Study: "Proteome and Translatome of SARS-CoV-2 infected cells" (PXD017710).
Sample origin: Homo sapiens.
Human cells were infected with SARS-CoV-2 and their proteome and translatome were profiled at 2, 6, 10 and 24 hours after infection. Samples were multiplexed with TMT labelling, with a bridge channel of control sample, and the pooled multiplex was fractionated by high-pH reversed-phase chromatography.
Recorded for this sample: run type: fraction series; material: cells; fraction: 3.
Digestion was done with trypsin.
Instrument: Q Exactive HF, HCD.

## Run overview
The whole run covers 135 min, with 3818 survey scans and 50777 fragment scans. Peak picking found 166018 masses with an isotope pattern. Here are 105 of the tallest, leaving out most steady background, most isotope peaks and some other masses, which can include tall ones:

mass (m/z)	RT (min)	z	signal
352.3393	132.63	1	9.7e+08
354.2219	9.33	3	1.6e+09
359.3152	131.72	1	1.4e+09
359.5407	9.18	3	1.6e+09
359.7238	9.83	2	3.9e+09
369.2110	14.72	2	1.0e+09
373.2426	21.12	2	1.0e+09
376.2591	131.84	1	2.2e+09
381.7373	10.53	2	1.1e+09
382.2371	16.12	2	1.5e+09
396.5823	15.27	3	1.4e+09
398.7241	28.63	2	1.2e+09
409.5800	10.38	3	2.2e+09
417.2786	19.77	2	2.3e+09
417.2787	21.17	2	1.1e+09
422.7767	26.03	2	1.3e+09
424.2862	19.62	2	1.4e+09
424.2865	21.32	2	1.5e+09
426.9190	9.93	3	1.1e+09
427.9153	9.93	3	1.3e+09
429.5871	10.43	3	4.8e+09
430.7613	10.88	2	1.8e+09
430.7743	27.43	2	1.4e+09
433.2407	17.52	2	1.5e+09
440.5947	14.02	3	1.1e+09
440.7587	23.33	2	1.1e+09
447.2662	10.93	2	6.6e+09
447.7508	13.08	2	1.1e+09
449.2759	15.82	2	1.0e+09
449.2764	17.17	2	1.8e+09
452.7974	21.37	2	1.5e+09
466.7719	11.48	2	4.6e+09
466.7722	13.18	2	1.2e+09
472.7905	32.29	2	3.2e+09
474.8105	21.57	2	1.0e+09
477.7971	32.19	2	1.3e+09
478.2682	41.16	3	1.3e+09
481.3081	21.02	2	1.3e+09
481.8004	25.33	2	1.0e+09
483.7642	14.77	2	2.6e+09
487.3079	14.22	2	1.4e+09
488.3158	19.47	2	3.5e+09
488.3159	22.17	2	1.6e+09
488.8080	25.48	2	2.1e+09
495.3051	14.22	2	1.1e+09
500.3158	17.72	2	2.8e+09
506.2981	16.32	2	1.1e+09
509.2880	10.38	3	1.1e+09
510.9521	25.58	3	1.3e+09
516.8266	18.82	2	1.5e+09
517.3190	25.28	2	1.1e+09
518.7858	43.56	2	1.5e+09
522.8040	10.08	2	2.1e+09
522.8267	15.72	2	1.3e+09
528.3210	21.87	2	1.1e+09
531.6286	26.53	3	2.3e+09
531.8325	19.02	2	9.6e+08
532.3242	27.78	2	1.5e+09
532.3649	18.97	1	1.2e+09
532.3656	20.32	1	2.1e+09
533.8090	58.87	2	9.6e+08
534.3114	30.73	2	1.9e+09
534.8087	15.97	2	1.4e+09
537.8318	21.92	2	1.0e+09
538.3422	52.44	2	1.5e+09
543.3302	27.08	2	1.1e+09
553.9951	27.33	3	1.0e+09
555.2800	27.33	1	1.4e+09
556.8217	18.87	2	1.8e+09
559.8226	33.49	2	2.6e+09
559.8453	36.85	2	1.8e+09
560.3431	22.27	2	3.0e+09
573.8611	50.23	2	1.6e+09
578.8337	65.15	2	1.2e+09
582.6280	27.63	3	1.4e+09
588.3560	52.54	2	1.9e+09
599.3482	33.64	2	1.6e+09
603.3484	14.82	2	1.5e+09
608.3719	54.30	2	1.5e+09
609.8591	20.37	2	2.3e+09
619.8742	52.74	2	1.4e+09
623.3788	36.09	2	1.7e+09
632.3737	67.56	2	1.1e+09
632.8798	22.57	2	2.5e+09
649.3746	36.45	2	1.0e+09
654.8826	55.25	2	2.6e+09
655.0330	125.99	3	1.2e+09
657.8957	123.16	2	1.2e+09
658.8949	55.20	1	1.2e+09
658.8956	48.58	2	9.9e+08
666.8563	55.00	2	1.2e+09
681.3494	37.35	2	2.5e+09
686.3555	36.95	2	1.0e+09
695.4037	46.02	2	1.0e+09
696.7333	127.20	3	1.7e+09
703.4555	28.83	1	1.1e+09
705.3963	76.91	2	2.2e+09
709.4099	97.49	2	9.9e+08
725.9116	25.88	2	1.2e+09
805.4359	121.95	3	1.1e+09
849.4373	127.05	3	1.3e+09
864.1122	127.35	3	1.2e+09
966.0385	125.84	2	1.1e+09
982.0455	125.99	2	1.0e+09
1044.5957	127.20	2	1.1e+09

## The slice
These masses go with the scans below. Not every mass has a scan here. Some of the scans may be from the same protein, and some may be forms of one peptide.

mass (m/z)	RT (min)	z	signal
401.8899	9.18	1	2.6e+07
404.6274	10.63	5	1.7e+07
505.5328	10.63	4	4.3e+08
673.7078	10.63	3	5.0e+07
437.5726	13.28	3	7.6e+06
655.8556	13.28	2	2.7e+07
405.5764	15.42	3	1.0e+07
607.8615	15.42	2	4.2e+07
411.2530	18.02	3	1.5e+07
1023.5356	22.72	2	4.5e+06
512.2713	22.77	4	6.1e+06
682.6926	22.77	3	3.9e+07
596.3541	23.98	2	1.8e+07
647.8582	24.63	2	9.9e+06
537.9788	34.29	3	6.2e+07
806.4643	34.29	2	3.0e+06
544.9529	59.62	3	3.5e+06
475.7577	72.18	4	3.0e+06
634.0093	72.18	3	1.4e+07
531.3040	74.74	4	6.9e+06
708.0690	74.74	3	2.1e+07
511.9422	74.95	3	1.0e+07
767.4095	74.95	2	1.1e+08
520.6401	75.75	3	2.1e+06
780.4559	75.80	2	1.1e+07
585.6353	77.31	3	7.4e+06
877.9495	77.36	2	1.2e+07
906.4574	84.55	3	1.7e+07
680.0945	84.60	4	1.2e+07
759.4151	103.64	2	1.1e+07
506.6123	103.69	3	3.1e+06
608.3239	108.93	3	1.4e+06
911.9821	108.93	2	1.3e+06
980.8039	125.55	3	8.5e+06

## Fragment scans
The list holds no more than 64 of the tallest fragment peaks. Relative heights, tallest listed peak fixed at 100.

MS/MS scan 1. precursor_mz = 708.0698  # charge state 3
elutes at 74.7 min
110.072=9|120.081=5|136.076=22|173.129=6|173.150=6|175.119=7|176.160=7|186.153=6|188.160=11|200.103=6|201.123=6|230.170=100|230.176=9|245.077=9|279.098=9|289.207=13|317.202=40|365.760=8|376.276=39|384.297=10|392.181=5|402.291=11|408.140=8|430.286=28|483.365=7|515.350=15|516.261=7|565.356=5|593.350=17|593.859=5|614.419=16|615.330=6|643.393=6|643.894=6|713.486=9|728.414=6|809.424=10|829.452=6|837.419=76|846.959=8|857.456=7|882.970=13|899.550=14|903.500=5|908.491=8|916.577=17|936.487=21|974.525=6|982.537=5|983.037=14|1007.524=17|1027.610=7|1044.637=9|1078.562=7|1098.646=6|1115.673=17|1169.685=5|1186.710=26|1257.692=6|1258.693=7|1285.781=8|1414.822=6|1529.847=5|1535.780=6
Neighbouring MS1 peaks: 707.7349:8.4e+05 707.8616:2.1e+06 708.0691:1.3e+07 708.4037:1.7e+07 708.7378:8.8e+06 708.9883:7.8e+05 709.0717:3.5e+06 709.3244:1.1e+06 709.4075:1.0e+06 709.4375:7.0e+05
Marked peaks: 376.276 is y1; 365.760 is y4^2+; 916.577 is y6; 1044.637 is y7; 1115.673 is y8; 1186.710 is y9; 593.859 is y9^2+; 1285.781 is y10; 643.393 is y10^2+; 1414.822 is y11; 1529.847 is y12; 846.959 is y13^2+; 903.500 is y14^2+; 317.202 is b1; 430.286 is b2; 593.350 is b3; 837.419 is b5; 936.487 is b6; 1007.524 is b7; 1078.562 is b8; 515.350 is y2-NH3; 614.419 is y3-NH3; 713.486 is y4-NH3; 899.550 is y6-NH3; 1027.610 is y7-NH3; 1098.646 is y8-NH3; 1169.685 is y9-NH3; 289.207 is a1; 402.291 is a2; 565.356 is a3; 809.424 is a5; 908.491 is a6; 200.103 is int AQ; 245.077 is int DE; 279.098 is int YD; 392.181 is int LYD; 408.140 is int YDE; 136.076 is immonium Y; 230.170 is cleaved tag; 643.894 is y10^2+ iso1
Candidate sequences:
1) (tmt)-SLYDEVAAQGEVVRK(tmt) - 0.99
From: Bifunctional glutamate/proline--tRNA ligase (EPRS1, P07814)

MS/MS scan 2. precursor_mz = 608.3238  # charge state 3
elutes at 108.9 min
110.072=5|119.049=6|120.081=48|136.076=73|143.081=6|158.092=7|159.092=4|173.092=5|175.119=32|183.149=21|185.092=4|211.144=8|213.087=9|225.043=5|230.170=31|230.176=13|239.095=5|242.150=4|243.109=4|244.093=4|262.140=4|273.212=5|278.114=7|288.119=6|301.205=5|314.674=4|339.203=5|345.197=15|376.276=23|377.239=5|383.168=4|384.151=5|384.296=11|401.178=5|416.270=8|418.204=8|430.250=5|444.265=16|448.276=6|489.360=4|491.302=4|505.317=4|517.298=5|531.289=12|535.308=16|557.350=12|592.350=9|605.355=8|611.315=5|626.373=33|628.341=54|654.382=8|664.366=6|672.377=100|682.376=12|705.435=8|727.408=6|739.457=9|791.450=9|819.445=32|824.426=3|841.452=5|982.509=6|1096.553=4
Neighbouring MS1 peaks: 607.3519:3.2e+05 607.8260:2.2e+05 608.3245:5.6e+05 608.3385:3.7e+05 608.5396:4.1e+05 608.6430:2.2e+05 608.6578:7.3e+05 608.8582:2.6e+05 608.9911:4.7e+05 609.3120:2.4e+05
Marked peaks: 175.119 is y1; 418.204 is y3; 531.289 is y4; 628.341 is y5; 314.674 is y5^2+; 727.408 is y6; 841.452 is y7; 345.197 is b1; 444.265 is b2; 557.350 is b3; 672.377 is b4; 819.445 is b5; 982.509 is b6; 1096.553 is b7; 158.092 is y1-NH3; 401.178 is y3-NH3; 611.315 is y5-NH3; 824.426 is y7-NH3; 416.270 is a2; 791.450 is a5; 183.149 is int PI-CO; 211.144 is int PI; 242.150 is int IQ; 244.093 is int QD; 278.114 is int YN; 339.203 is int PIQ; 120.081 is immonium F; 136.076 is immonium Y; 230.170 is cleaved tag
Candidate sequences:
1) (tmt)-DVLDFYNVPIQDR - 0.99
From: Large ribosomal subunit protein mL50 (MRPL50, Q8N5N7)

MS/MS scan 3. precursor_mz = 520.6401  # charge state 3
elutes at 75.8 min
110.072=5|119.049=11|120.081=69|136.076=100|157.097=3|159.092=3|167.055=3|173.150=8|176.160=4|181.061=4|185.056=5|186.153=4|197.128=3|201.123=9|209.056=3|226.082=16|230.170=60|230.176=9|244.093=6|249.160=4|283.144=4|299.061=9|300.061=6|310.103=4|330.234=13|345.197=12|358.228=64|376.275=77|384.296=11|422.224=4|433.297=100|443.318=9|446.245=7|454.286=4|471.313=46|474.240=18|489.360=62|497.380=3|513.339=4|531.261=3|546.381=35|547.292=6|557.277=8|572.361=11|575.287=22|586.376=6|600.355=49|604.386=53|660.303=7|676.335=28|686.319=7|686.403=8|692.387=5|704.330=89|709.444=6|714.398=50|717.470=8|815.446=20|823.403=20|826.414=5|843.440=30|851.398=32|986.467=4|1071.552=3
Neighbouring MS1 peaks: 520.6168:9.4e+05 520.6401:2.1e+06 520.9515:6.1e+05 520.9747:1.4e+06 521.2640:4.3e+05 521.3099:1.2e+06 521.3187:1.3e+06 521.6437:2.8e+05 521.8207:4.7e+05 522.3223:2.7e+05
Marked peaks: 376.275 is y1; 489.360 is y2; 604.386 is y3; 717.470 is y4; 358.228 is b1; 471.313 is b2; 600.355 is b3; 714.398 is b4; 843.440 is b5; 1071.552 is b7; 586.376 is y3-H2O; 454.286 is b2-NH3; 826.414 is b5-NH3; 330.234 is a1; 443.318 is a2; 572.361 is a3; 686.403 is a4; 815.446 is a5; 230.170 is cleaved tag
Candidate sequences:
1) (tmt)-QLENELDLK(tmt) - 0.99
From: Golgi SNAP receptor complex member 1 (GOSR1, O95249)
Probable second peptide in the scan: (tmt)-DETEFYLGK(tmt) [z=3] - 433.297 is y2; 474.240 is b2; 546.381 is y3; 575.287 is b3; 704.330 is b4; 709.444 is y4; 851.398 is b5

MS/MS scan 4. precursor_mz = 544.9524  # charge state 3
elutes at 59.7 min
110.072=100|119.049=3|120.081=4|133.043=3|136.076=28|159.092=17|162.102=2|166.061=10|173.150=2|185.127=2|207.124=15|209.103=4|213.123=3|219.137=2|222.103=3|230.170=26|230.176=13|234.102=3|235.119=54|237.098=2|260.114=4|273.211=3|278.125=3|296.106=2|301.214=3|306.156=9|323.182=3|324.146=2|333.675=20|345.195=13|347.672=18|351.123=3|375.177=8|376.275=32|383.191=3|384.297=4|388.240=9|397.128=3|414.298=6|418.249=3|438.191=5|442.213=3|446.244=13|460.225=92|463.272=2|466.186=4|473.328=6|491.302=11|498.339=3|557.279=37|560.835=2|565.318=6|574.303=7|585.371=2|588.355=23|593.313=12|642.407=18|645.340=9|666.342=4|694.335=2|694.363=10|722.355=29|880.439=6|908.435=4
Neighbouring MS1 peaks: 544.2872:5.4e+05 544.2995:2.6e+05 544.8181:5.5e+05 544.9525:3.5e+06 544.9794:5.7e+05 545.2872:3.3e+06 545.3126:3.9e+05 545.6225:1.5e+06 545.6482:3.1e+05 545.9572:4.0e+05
Marked peaks: 376.275 is y1; 491.302 is y2; 588.355 is y3; 345.195 is b1; 446.244 is b2; 593.313 is b3; 722.355 is b4; 908.435 is b5; 418.249 is a2; 565.318 is a3; 694.363 is a4; 880.439 is a5; 110.072 is immonium H; 120.081 is immonium F; 159.092 is immonium W; 230.170 is cleaved tag
Candidate sequences:
1) (tmt)-DTFEWHPDK(tmt) - 0.99
From: G patch domain-containing protein 1 (GPATCH1, Q9BRR8)

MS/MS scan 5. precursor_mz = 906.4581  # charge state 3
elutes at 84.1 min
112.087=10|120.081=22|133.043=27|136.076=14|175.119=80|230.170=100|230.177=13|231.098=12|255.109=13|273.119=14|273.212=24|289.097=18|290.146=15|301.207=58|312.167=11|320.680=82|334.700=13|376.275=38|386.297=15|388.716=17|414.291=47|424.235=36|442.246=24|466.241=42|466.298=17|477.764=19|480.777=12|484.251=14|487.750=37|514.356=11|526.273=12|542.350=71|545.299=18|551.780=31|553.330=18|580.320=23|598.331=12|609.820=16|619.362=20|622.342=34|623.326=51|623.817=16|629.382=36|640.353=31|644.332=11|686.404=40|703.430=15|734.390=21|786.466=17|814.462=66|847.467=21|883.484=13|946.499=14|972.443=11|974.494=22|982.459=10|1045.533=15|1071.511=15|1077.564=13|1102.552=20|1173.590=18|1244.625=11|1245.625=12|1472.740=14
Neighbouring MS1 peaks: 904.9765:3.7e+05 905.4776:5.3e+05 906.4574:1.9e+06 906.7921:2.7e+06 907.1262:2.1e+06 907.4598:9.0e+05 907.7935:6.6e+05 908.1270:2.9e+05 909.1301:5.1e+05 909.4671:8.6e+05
Marked peaks: 175.119 is y1; 290.146 is y2; 640.353 is y5; 320.680 is y5^2+; 1245.625 is y10; 301.207 is b1; 414.291 is b2; 542.350 is b3; 629.382 is b4; 686.404 is b5; 814.462 is b6; 974.494 is b7; 1045.533 is b8; 1102.552 is b9; 1173.590 is b10; 1244.625 is b11; 1472.740 is b13; 273.119 is y2-NH3; 526.273 is y4-NH3; 622.342 is y5-H2O; 312.167 is y5-NH3^2+; 982.459 is y8-NH3; 273.212 is a1; 386.297 is a2; 514.356 is a3; 786.466 is a6; 946.499 is a7; 231.098 is int TE; 289.097 is int QC(cam); 466.241 is int PPRD; 112.087 is immonium R-NH3; 120.081 is immonium F; 133.043 is immonium C(cam); 230.170 is cleaved tag
Candidate sequences:
1) (tmt)-ALQSGQC(cam)AGAALDVFTEEPPRDR - 0.99
From: D-3-phosphoglycerate dehydrogenase (PHGDH, O43175)

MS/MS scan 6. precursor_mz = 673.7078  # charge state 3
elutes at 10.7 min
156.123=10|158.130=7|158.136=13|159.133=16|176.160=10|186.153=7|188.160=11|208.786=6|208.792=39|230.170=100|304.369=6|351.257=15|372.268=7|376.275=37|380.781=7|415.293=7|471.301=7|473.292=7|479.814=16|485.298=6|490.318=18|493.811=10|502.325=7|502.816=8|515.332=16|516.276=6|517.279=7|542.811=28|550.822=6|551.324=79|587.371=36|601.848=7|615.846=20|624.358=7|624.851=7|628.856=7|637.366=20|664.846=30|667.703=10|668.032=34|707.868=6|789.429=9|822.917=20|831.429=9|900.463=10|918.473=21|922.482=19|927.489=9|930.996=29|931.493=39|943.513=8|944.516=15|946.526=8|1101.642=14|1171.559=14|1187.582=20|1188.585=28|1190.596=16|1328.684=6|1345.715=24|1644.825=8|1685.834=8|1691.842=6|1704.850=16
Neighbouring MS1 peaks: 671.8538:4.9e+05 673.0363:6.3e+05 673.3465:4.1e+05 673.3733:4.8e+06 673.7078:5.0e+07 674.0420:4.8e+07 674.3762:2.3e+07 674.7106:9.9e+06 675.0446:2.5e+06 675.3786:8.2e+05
Marked peaks: 376.275 is y1; 490.318 is y2; 587.371 is y3; 789.429 is y5; 918.473 is y6; 372.268 is b2^2+; 493.811 is b4^2+; 1101.642 is b5; 551.324 is b5^2+; 615.846 is b6^2+; 1345.715 is b7; 473.292 is y2-NH3; 900.463 is y6-H2O; 485.298 is b4-NH3^2+; 542.811 is b5-NH3^2+; 1328.684 is b7-NH3; 664.846 is b7-NH3^2+; 707.868 is b8-H2O^2+; 667.703 is parent-H2O^3+; 668.032 is parent-NH3^3+; 230.170 is cleaved tag
Candidate sequences:
1) (tmt)-K(tmt)RNEDEDSPNK(tmt) - 0.99
From: Large ribosomal subunit protein eL31 (RPL31, P62899)

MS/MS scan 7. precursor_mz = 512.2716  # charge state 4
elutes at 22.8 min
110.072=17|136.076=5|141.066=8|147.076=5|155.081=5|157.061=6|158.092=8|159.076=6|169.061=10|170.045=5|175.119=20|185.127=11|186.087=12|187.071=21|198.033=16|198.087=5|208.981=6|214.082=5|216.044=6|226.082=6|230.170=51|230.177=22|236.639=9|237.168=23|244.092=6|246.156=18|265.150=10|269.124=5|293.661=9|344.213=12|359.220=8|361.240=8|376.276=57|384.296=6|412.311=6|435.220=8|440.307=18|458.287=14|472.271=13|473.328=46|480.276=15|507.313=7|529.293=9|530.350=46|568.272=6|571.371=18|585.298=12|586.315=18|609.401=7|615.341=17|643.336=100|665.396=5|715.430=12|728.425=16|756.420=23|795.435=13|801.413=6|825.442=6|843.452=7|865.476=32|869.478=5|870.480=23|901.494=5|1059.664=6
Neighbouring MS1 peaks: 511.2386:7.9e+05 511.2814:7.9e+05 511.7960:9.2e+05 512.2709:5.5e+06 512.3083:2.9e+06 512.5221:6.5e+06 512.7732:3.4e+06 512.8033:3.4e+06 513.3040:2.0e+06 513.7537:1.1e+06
Marked peaks: 376.276 is y1; 473.328 is y2; 237.168 is y2^2+; 530.350 is y3; 715.430 is y5; 901.494 is y7; 344.213 is b1; 472.271 is b2; 529.293 is b3; 586.315 is b4; 643.336 is b5; 756.420 is b6; 843.452 is b7; 825.442 is b7-H2O; 615.341 is a5; 728.425 is a6; 186.087 is int GAG; 226.082 is int GEG-H2O; 244.092 is int GEG; 230.170 is cleaved tag
Candidate sequences:
1) (tmt)-NQGGGLSSSGAGEGQGPK(tmt) - 0.99
From: Bifunctional glutamate/proline--tRNA ligase (EPRS1, P07814)

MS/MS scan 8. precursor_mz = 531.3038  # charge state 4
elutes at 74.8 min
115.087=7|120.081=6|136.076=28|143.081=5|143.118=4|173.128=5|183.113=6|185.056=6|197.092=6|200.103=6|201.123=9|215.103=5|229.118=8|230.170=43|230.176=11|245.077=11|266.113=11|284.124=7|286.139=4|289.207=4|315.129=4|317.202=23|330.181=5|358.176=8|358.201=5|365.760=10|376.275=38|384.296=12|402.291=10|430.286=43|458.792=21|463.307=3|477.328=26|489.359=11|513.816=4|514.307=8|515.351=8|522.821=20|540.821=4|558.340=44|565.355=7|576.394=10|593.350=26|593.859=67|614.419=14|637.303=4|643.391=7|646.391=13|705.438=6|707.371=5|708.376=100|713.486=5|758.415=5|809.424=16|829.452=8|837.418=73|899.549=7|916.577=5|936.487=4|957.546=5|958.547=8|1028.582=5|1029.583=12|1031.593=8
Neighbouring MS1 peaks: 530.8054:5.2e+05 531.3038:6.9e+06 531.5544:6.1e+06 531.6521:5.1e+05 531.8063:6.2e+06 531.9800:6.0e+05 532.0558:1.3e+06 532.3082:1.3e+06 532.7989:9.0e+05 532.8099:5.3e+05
The same neutral mass as scan 1, at another charge and at about the same time. The peaks in common include scan 1's b3, b5, b6, y1, y4^2+, y6, y9^2+ and y10^2+.
Marked peaks: 376.275 is y1; 365.760 is y4^2+; 916.577 is y6; 458.792 is y6^2+; 522.821 is y7^2+; 558.340 is y8^2+; 593.859 is y9^2+; 643.391 is y10^2+; 317.202 is b1; 430.286 is b2; 593.350 is b3; 708.376 is b4; 837.418 is b5; 936.487 is b6; 515.351 is y2-NH3; 614.419 is y3-NH3; 713.486 is y4-NH3; 899.549 is y6-NH3; 513.816 is y7-H2O^2+; 514.307 is y7-NH3^2+; 289.207 is a1; 402.291 is a2; 565.355 is a3; 809.424 is a5; 115.087 is int AA-CO; 143.081 is int AA; 200.103 is int AQ; 201.123 is int EV-CO; 229.118 is int EV; 245.077 is int DE; 286.139 is int GEV; 315.129 is int QGE; 136.076 is immonium Y; 230.170 is cleaved tag
Candidate sequences:
1) (tmt)-SLYDEVAAQGEVVRK(tmt) - 0.99
From: Bifunctional glutamate/proline--tRNA ligase (EPRS1, P07814)

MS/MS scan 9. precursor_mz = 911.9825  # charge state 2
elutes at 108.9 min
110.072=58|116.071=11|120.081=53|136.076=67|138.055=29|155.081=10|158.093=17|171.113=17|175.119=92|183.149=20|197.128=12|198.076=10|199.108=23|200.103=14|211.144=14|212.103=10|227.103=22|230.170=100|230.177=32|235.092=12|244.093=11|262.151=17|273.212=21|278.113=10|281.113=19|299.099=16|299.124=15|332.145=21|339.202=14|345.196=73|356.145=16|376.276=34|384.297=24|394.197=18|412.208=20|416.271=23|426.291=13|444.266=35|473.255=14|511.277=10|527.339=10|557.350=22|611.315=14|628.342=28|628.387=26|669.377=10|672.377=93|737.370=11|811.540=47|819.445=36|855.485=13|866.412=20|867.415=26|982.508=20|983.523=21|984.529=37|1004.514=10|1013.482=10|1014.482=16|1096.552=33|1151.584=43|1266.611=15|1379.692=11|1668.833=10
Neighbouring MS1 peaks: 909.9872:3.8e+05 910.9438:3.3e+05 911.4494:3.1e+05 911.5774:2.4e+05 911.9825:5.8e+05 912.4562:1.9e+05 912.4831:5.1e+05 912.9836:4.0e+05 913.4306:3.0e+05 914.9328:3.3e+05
Same neutral mass as scan 2, at another charge and at about the same time. Recurring here: that scan's b2, b3, b4, b5, b6, b7, y1 and y5.
Marked peaks: 175.119 is y1; 628.342 is y5; 1004.514 is y8; 1151.584 is y9; 1266.611 is y10; 1379.692 is y11; 345.196 is b1; 444.266 is b2; 557.350 is b3; 672.377 is b4; 819.445 is b5; 982.508 is b6; 1096.552 is b7; 158.093 is y1-NH3; 611.315 is y5-NH3; 416.271 is a2; 183.149 is int PI-CO; 197.128 is int VP; 211.144 is int PI; 244.093 is int QD; 278.113 is int YN; 339.202 is int PIQ; 120.081 is immonium F; 136.076 is immonium Y; 230.170 is cleaved tag
Candidate sequences:
1) (tmt)-DVLDFYNVPIQDR - 0.99
From: Large ribosomal subunit protein mL50 (MRPL50, Q8N5N7)

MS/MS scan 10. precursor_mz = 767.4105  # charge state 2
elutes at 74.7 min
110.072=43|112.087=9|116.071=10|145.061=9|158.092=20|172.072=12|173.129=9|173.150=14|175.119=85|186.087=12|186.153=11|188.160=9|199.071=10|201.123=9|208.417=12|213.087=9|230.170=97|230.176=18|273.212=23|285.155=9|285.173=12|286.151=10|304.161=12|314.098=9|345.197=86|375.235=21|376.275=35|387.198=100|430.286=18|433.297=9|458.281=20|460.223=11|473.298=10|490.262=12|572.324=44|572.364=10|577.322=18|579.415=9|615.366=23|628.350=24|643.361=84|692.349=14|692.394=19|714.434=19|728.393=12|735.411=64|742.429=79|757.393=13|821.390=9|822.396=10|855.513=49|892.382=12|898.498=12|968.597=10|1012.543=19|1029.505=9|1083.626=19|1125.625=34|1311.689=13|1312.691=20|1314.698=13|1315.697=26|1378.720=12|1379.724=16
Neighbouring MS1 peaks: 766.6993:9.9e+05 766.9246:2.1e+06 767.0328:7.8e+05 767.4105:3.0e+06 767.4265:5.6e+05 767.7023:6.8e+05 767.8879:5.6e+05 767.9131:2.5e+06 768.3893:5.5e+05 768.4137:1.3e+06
Marked peaks: 175.119 is y1; 304.161 is y2; 345.197 is b1; 458.281 is b2; 572.324 is b3; 643.361 is b4; 742.429 is b5; 855.513 is b6; 968.597 is b7; 1083.626 is b8; 158.092 is y1-NH3; 286.151 is y2-H2O; 387.198 is y3-CH4SO; 728.393 is y6-CH4SO; 898.498 is y8-CH4SO; 1012.543 is y9-CH4SO; 1125.625 is y10-CH4SO; 430.286 is a2; 615.366 is a4; 714.434 is a5; 735.411 is parent-CH4SO^2+; 285.155 is int NAV; 112.087 is immonium R-NH3; 230.170 is cleaved tag
Candidate sequences:
1) (tmt)-DINAVLIDM(ox)ER - 0.99
From: Double-stranded RNA-specific adenosine deaminase (ADAR, P55265)

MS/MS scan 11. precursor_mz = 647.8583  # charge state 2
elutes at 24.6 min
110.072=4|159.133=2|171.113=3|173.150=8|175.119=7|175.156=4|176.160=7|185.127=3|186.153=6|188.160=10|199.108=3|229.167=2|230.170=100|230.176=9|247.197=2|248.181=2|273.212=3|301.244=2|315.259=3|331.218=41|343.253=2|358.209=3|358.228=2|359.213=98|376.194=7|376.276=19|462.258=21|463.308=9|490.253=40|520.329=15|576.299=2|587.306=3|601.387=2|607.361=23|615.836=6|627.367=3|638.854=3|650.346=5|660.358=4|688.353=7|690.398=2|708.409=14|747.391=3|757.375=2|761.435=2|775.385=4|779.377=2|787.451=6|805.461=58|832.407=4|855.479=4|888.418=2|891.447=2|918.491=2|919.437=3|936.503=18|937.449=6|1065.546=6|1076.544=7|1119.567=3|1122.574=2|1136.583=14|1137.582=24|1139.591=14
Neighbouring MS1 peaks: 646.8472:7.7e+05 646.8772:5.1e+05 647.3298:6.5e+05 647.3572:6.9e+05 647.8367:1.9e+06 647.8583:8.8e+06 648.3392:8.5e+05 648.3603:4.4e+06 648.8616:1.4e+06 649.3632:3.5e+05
Marked peaks: 376.276 is y1; 463.308 is y2; 520.329 is y3; 607.361 is y4; 708.409 is y5; 805.461 is y6; 936.503 is y7; 359.213 is b1; 490.253 is b2; 587.306 is b3; 688.353 is b4; 775.385 is b5; 832.407 is b6; 919.437 is b7; 690.398 is y5-H2O; 787.451 is y6-H2O; 918.491 is y7-H2O; 757.375 is b5-H2O; 331.218 is a1; 462.258 is a2; 660.358 is a4; 747.391 is a5; 891.447 is a7; 638.854 is parent-H2O^2+; 171.113 is int PT-CO; 199.108 is int PT; 230.170 is cleaved tag
Candidate sequences:
1) (tmt)-EMPTSGSK(tmt) - 0.99
From: Bifunctional glutamate/proline--tRNA ligase (EPRS1, P07814)

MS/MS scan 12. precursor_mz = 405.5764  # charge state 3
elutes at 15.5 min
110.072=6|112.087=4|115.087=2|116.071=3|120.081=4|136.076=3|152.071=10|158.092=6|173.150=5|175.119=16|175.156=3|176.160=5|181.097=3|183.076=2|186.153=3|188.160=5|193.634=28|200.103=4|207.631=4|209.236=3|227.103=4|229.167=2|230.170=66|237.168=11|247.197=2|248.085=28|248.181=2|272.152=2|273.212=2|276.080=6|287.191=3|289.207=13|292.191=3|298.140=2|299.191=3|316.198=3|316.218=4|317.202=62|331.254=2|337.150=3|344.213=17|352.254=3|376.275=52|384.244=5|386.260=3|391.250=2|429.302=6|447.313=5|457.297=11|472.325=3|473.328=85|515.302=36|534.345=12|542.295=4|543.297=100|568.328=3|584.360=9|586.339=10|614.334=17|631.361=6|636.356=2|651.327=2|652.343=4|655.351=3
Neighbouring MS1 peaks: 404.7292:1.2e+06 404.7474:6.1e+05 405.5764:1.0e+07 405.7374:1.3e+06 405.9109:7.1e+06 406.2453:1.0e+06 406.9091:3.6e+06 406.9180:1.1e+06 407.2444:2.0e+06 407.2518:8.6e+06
Marked peaks: 376.275 is y1; 473.328 is y2; 237.168 is y2^2+; 317.202 is b1; 543.297 is b3; 614.334 is b4; 584.360 is y3-NH3; 289.207 is a1; 386.260 is a2; 515.302 is a3; 586.339 is a4; 200.103 is int AQ; 227.103 is int PE; 298.140 is int PEA; 230.170 is cleaved tag
Candidate sequences:
1) (tmt)-SPEAQPK(tmt) - 0.95
From: Double-stranded RNA-specific adenosine deaminase (ADAR, P55265)

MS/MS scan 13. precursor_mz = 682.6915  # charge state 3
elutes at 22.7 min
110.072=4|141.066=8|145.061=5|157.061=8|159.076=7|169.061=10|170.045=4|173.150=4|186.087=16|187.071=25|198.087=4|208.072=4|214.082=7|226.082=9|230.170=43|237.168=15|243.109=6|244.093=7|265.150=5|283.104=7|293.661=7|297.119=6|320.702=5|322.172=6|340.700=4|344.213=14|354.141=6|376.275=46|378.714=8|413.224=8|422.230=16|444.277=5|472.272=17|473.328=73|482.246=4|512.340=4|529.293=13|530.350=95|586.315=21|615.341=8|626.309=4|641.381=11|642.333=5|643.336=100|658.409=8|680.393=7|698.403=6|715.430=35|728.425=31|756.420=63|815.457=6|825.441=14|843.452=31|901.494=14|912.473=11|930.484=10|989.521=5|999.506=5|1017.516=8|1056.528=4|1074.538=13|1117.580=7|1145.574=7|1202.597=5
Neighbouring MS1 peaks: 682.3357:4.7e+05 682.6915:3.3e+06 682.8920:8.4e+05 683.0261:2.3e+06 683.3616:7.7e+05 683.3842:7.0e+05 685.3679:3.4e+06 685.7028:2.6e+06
Same neutral mass as scan 7, at another charge and at about the same time. The peaks in common include that scan's b6, b7, y1, y2, y2^2+, y3, y5 and y7.
Marked peaks: 376.275 is y1; 473.328 is y2; 237.168 is y2^2+; 530.350 is y3; 658.409 is y4; 715.430 is y5; 901.494 is y7; 344.213 is b1; 472.272 is b2; 529.293 is b3; 586.315 is b4; 643.336 is b5; 756.420 is b6; 843.452 is b7; 930.484 is b8; 1017.516 is b9; 1074.538 is b10; 1145.574 is b11; 1202.597 is b12; 512.340 is y3-H2O; 641.381 is y4-NH3; 698.403 is y5-NH3; 626.309 is b5-NH3; 825.441 is b7-H2O; 912.473 is b8-H2O; 999.506 is b9-H2O; 1056.528 is b10-H2O; 444.277 is a2; 615.341 is a5; 728.425 is a6; 815.457 is a7; 989.521 is a9; 1117.580 is a11; 145.061 is int SG; 159.076 is int GE-CO; 169.061 is int GE-H2O; 186.087 is int QG; 187.071 is int GE; 226.082 is int GEG-H2O; 243.109 is int QGG; 244.093 is int GEG; 230.170 is cleaved tag
Candidate sequences:
1) (tmt)-NQGGGLSSSGAGEGQGPK(tmt) - 0.99
From: Bifunctional glutamate/proline--tRNA ligase (EPRS1, P07814)

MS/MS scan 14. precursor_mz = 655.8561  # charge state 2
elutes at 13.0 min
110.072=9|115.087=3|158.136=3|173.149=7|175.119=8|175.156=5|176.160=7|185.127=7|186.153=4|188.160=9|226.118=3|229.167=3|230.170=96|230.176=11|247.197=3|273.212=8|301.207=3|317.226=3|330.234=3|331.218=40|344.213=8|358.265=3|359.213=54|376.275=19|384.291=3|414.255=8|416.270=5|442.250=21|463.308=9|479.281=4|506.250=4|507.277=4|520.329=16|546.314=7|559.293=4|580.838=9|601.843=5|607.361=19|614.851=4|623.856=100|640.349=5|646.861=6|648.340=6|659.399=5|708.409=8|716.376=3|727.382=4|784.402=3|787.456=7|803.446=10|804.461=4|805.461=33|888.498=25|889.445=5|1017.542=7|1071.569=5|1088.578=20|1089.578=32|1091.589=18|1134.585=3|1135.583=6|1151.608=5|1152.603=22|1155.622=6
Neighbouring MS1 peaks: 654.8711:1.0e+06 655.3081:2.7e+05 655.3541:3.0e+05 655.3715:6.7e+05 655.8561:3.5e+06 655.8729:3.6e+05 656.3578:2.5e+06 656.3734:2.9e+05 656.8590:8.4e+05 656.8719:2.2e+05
Compared with scan 11, the neutral mass is about 16.00 Da heavier. Recurring here: that scan's b1, y1, y2, y3, y4, y5 and y6. Shifted by that mass: that scan's b2 to 506.250.
Marked peaks: 376.275 is y1; 463.308 is y2; 520.329 is y3; 607.361 is y4; 708.409 is y5; 805.461 is y6; 359.213 is b1; 506.250 is b2; 358.265 is y1-H2O; 787.456 is y6-H2O; 888.498 is y7-CH4SO; 442.250 is b2-CH4SO; 640.349 is b4-CH4SO; 727.382 is b5-CH4SO; 784.402 is b6-CH4SO; 331.218 is a1; 623.856 is parent-CH4SO^2+; 230.170 is cleaved tag
Candidate sequences:
1) (tmt)-EM(ox)PTSGSK(tmt) - 0.99
From: Bifunctional glutamate/proline--tRNA ligase (EPRS1, P07814)

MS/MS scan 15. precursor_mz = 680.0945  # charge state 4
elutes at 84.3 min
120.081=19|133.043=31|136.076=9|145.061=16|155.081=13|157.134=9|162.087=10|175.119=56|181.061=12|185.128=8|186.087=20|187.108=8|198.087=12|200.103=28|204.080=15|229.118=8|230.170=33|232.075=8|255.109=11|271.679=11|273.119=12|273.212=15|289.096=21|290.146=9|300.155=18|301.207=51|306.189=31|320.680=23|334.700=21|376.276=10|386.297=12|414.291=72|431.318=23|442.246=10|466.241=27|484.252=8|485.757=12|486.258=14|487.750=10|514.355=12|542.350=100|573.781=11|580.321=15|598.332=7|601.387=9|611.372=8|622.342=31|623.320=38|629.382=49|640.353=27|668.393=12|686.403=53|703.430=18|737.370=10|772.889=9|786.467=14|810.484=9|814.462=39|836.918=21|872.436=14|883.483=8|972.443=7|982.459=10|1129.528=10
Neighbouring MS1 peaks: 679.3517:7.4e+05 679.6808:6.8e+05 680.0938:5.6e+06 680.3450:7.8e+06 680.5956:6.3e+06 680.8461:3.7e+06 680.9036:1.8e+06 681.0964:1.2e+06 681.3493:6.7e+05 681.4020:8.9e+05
The same neutral mass as scan 5, in a different charge state and at about the same time. The peaks in common include scan 5's b3, b4, b5, b6, y1, y2, y5 and y5^2+.
Marked peaks: 175.119 is y1; 290.146 is y2; 640.353 is y5; 320.680 is y5^2+; 573.781 is y9^2+; 623.320 is y10^2+; 737.370 is y12^2+; 772.889 is y13^2+; 836.918 is y15^2+; 872.436 is y16^2+; 301.207 is b1; 414.291 is b2; 542.350 is b3; 629.382 is b4; 686.403 is b5; 814.462 is b6; 273.119 is y2-NH3; 622.342 is y5-H2O; 982.459 is y8-NH3; 1129.528 is y9-NH3; 611.372 is b4-H2O; 668.393 is b5-H2O; 273.212 is a1; 386.297 is a2; 514.355 is a3; 601.387 is a4; 786.467 is a6; 145.061 is int SG; 157.134 is int AL-CO; 185.128 is int AL; 186.087 is int GQ; 200.103 is int AGA; 204.080 is int C(cam)A-CO; 229.118 is int LD; 232.075 is int C(cam)A; 289.096 is int QC(cam); 300.155 is int ALD; 466.241 is int PPRD; 120.081 is immonium F; 133.043 is immonium C(cam); 230.170 is cleaved tag
Candidate sequences:
1) (tmt)-ALQSGQC(cam)AGAALDVFTEEPPRDR - 0.99
From: D-3-phosphoglycerate dehydrogenase (PHGDH, O43175)

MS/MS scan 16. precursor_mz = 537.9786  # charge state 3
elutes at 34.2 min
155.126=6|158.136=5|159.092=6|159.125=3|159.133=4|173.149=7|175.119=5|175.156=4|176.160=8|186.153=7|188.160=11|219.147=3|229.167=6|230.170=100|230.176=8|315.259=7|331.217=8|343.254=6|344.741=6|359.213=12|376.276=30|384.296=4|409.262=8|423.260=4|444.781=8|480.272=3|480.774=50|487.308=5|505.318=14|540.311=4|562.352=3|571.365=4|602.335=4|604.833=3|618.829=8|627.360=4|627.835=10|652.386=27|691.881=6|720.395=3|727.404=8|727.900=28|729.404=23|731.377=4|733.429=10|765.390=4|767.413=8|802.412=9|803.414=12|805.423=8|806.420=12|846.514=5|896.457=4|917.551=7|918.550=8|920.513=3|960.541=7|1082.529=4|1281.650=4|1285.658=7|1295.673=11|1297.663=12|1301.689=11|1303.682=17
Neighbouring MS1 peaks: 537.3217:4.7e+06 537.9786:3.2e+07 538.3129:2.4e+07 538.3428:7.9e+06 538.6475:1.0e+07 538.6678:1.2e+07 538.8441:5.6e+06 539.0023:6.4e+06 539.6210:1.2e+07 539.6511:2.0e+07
Marked peaks: 376.276 is y1; 505.318 is y2; 652.386 is y3; 767.413 is y4; 896.457 is y5; 627.360 is y6^2+; 359.213 is b1; 423.260 is b3^2+; 960.541 is b4; 480.774 is b4^2+; 618.829 is b6^2+; 487.308 is y2-H2O; 331.217 is a1; 602.335 is int K(tmt)ED; 230.170 is cleaved tag
Candidate sequences:
1) (tmt)-EK(tmt)EDFEK(tmt) - 0.99
From: Bifunctional glutamate/proline--tRNA ligase (EPRS1, P07814)

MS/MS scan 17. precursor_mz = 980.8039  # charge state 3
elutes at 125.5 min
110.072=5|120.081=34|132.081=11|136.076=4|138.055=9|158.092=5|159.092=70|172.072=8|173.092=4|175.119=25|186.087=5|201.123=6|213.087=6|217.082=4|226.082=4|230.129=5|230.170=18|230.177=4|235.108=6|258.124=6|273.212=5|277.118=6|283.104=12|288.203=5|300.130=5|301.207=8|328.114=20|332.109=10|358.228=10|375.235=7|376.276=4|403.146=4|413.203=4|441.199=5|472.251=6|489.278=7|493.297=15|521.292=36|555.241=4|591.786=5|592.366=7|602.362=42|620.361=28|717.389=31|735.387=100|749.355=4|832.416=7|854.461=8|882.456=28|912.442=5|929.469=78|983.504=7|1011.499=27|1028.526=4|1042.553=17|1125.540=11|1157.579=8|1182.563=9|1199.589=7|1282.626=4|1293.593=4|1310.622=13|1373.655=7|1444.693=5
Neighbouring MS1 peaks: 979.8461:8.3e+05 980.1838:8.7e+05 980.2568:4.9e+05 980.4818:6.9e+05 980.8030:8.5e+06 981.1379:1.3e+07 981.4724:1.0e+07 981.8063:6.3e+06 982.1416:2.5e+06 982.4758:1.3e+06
Marked peaks: 175.119 is y1; 288.203 is y2; 375.235 is y3; 489.278 is y4; 602.362 is y5; 717.389 is y6; 832.416 is y7; 929.469 is y8; 1042.553 is y9; 1157.579 is y10; 1373.655 is y12; 1444.693 is y13; 301.207 is b1; 358.228 is b2; 521.292 is b3; 620.361 is b4; 735.387 is b5; 882.456 is b6; 1011.499 is b7; 1125.540 is b8; 1182.563 is b9; 1310.622 is b10; 158.092 is y1-NH3; 472.251 is y4-NH3; 912.442 is y8-NH3; 1293.593 is b10-NH3; 273.212 is a1; 493.297 is a3; 592.366 is a4; 854.461 is a6; 983.504 is a7; 1282.626 is a10; 172.072 is int NG; 173.092 is int AT; 186.087 is int GQ; 201.123 is int SI; 213.087 is int PD; 217.082 is int TD; 230.129 is int WA-CO; 258.124 is int WA; 277.118 is int FE; 300.130 is int NGQ; 328.114 is int PDD; 332.109 is int TDD; 403.146 is int ATDD; 441.199 is int DDIP; 555.241 is int PDDLN; 120.081 is immonium F; 136.076 is immonium Y; 159.092 is immonium W; 230.170 is cleaved tag
Candidate sequences:
1) (tmt)-AGYVDFENGQWATDDIPDDLNSIR - 0.99
From: Double-stranded RNA-specific adenosine deaminase (ADAR, P55265)

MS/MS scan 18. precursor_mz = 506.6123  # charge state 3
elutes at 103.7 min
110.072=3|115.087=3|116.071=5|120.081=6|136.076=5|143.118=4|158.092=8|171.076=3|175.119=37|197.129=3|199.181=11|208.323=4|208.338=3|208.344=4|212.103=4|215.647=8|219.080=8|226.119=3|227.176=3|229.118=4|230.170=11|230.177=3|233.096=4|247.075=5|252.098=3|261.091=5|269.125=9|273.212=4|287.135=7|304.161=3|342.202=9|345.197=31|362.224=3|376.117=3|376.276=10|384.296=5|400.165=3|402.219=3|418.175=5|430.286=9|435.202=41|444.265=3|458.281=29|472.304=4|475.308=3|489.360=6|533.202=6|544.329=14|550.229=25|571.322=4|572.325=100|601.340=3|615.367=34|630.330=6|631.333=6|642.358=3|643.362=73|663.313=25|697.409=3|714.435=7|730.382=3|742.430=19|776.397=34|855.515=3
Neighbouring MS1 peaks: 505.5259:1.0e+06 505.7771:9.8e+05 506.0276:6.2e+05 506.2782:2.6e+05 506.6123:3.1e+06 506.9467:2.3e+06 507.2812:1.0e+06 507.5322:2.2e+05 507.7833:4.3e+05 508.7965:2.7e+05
Compared with scan 10, the neutral mass is about 15.99 Da lighter. Recurring here: scan 10's b1, b2, b3, b4, b5, b6, y1 and y2.
Marked peaks: 175.119 is y1; 304.161 is y2; 435.202 is y3; 550.229 is y4; 663.313 is y5; 776.397 is y6; 345.197 is b1; 458.281 is b2; 572.325 is b3; 643.362 is b4; 742.430 is b5; 855.515 is b6; 158.092 is y1-NH3; 287.135 is y2-NH3; 418.175 is y3-NH3; 533.202 is y4-NH3; 430.286 is a2; 544.329 is a3; 615.367 is a4; 714.435 is a5; 199.181 is int LI-CO; 219.080 is int DM-CO; 227.176 is int LI; 229.118 is int ID; 233.096 is int ME-CO; 247.075 is int DM; 261.091 is int ME; 342.202 is int LID; 376.117 is int DME; 230.170 is cleaved tag
Candidate sequences:
1) (tmt)-DINAVLIDMER - 0.99
From: Double-stranded RNA-specific adenosine deaminase (ADAR, P55265)

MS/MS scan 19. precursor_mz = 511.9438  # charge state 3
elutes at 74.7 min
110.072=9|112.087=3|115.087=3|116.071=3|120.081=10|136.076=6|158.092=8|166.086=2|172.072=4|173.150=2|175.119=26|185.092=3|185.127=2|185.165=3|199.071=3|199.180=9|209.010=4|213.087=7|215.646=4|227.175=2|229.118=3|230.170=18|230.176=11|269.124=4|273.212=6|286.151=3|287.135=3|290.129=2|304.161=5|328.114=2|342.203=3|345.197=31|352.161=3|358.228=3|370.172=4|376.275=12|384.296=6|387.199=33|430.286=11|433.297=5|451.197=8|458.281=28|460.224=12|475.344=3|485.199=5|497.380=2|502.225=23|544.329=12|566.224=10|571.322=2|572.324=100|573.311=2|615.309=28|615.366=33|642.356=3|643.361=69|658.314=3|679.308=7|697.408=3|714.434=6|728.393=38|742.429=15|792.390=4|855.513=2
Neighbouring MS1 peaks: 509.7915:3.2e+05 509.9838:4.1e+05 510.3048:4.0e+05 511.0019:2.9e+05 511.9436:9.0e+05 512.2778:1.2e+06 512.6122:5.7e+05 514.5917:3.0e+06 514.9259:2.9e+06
The same neutral mass as scan 10, in a different charge state and at about the same time. Shared peaks include that scan's b1, b2, b3, b4, b5, b6, y1 and y2.
Marked peaks: 175.119 is y1; 304.161 is y2; 451.197 is y3; 566.224 is y4; 679.308 is y5; 792.390 is y6; 345.197 is b1; 458.281 is b2; 572.324 is b3; 643.361 is b4; 742.429 is b5; 855.513 is b6; 158.092 is y1-NH3; 286.151 is y2-H2O; 287.135 is y2-NH3; 387.199 is y3-CH4SO; 502.225 is y4-CH4SO; 615.309 is y5-CH4SO; 728.393 is y6-CH4SO; 430.286 is a2; 544.329 is a3; 615.366 is a4; 714.434 is a5; 199.180 is int LI-CO; 227.175 is int LI; 229.118 is int ID; 342.203 is int LID; 112.087 is immonium R-NH3; 230.170 is cleaved tag
Candidate sequences:
1) (tmt)-DINAVLIDM(ox)ER - 0.99
From: Double-stranded RNA-specific adenosine deaminase (ADAR, P55265)

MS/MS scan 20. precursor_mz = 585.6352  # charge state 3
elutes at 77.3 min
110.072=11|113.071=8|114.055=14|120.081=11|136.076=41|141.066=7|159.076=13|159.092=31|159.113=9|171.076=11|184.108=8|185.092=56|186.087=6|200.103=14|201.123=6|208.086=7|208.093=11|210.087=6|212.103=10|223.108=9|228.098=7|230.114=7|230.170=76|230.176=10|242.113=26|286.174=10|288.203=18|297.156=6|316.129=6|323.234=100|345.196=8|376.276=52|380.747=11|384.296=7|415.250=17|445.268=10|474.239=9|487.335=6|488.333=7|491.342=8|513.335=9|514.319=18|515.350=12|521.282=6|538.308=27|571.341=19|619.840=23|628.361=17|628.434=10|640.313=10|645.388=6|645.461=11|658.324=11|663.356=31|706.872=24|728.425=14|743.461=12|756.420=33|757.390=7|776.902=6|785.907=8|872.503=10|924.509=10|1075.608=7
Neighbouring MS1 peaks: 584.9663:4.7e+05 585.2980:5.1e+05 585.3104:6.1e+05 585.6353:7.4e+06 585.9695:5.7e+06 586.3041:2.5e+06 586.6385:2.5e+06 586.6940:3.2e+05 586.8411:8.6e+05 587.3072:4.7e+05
Marked peaks: 376.276 is y1; 645.461 is y3; 323.234 is y3^2+; 380.747 is y4^2+; 445.268 is y5^2+; 1075.608 is y6; 538.308 is y6^2+; 619.840 is y7^2+; 663.356 is y8^2+; 706.872 is y9^2+; 757.390 is y10^2+; 785.907 is y11^2+; 114.055 is b1; 185.092 is b2; 242.113 is b3; 515.350 is y2-NH3; 628.434 is y3-NH3; 743.461 is y4-NH3; 872.503 is y5-NH3; 776.902 is y11-H2O^2+; 141.066 is int GT-H2O; 159.076 is int GT; 212.103 is int AGT-H2O; 230.114 is int AGT; 316.129 is int WE; 136.076 is immonium Y; 159.092 is immonium W; 230.170 is cleaved tag
Candidate sequences:
1) (ac)-AAGTSSYWEDLRK(tmt) - 0.99
From: Golgi SNAP receptor complex member 1 (GOSR1, O95249)

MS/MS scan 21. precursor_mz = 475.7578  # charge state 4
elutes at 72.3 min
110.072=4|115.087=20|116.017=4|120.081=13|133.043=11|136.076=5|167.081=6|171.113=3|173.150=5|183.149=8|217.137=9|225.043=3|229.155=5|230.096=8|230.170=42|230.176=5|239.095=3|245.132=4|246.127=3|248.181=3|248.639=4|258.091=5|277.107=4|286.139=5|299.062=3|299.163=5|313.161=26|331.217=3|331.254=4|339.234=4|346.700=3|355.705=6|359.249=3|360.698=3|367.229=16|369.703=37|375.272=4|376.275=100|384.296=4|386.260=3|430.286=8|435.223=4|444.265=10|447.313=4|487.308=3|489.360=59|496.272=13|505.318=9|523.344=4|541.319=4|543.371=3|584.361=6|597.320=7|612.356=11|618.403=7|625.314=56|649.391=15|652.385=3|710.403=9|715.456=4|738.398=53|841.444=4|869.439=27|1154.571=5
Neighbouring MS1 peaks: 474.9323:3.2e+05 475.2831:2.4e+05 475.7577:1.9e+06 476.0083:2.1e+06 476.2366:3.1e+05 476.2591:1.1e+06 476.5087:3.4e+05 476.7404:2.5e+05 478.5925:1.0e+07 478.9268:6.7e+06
Marked peaks: 376.275 is y1; 489.360 is y2; 649.391 is y3; 367.229 is b1; 496.272 is b2; 248.639 is b2^2+; 625.314 is b3; 313.161 is b3^2+; 738.398 is b4; 369.703 is b4^2+; 869.439 is b5; 435.223 is b5^2+; 1154.571 is b8; 359.249 is y1-NH3; 360.698 is b4-H2O^2+; 339.234 is a1; 597.320 is a3; 710.403 is a4; 841.444 is a5; 171.113 is int LG; 217.137 is int LM-CO; 230.096 is int PC(cam)-CO; 245.132 is int LM; 258.091 is int PC(cam); 286.139 is int LGD; 110.072 is immonium H; 133.043 is immonium C(cam); 230.170 is cleaved tag
Candidate sequences:
1) (tmt)-HEELMLGDPC(cam)LK(tmt) - 0.99
From: Bifunctional glutamate/proline--tRNA ligase (EPRS1, P07814)

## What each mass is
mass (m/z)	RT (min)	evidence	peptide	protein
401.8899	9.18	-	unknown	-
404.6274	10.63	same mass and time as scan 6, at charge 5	(tmt)-K(tmt)RNEDEDSPNK(tmt)	RPL31
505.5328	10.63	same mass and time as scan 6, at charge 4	(tmt)-K(tmt)RNEDEDSPNK(tmt)	RPL31
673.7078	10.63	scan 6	(tmt)-K(tmt)RNEDEDSPNK(tmt)	RPL31
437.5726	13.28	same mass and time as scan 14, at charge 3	(tmt)-EM(ox)PTSGSK(tmt)	EPRS1
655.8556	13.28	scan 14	(tmt)-EM(ox)PTSGSK(tmt)	EPRS1
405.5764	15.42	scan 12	(tmt)-SPEAQPK(tmt)	ADAR
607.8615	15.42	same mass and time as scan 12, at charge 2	(tmt)-SPEAQPK(tmt)	ADAR
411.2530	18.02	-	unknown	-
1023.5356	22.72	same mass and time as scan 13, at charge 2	(tmt)-NQGGGLSSSGAGEGQGPK(tmt)	EPRS1
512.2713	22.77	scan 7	(tmt)-NQGGGLSSSGAGEGQGPK(tmt)	EPRS1
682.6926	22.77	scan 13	(tmt)-NQGGGLSSSGAGEGQGPK(tmt)	EPRS1
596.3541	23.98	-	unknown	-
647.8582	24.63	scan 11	(tmt)-EMPTSGSK(tmt)	EPRS1
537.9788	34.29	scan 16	(tmt)-EK(tmt)EDFEK(tmt)	EPRS1
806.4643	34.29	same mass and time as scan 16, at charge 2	(tmt)-EK(tmt)EDFEK(tmt)	EPRS1
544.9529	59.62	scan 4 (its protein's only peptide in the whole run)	(tmt)-DTFEWHPDK(tmt)	GPATCH1 (rests on one peptide)
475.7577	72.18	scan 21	(tmt)-HEELMLGDPC(cam)LK(tmt)	EPRS1
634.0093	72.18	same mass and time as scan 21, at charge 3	(tmt)-HEELMLGDPC(cam)LK(tmt)	EPRS1
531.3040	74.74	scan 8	(tmt)-SLYDEVAAQGEVVRK(tmt)	EPRS1
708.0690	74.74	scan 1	(tmt)-SLYDEVAAQGEVVRK(tmt)	EPRS1
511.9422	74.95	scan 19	(tmt)-DINAVLIDM(ox)ER	ADAR
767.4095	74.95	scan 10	(tmt)-DINAVLIDM(ox)ER	ADAR
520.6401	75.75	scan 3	(tmt)-QLENELDLK(tmt)	GOSR1
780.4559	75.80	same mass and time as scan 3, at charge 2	(tmt)-QLENELDLK(tmt)	GOSR1
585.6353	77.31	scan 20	(ac)-AAGTSSYWEDLRK(tmt)	GOSR1
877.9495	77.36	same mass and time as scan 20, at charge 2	(ac)-AAGTSSYWEDLRK(tmt)	GOSR1
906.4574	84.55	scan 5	(tmt)-ALQSGQC(cam)AGAALDVFTEEPPRDR	PHGDH
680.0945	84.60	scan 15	(tmt)-ALQSGQC(cam)AGAALDVFTEEPPRDR	PHGDH
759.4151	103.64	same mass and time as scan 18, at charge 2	(tmt)-DINAVLIDMER	ADAR
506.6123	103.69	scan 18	(tmt)-DINAVLIDMER	ADAR
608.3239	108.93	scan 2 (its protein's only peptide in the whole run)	(tmt)-DVLDFYNVPIQDR	MRPL50 (rests on one peptide)
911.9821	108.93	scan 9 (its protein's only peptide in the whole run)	(tmt)-DVLDFYNVPIQDR	MRPL50 (rests on one peptide)
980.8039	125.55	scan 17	(tmt)-AGYVDFENGQWATDDIPDDLNSIR	ADAR

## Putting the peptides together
- Scans 1, 7, 8, 11, 13, 14, 16 and 21: 5 peptides of Bifunctional glutamate/proline--tRNA ligase (EPRS1, P07814). These scans cover residues 244-250, 651-662, 709-716, 825-839 and 992-1009 of its 1512 residues.
- Scans 3 and 20: 2 peptides of Golgi SNAP receptor complex member 1 (GOSR1, O95249). These scans cover residues 2-14 and 18-26 of its 250 residues.
- Scans 10, 12, 17, 18 and 19: 3 peptides of Double-stranded RNA-specific adenosine deaminase (ADAR, P55265). These scans cover residues 329-339, 444-467 and 825-831 of its 1226 residues.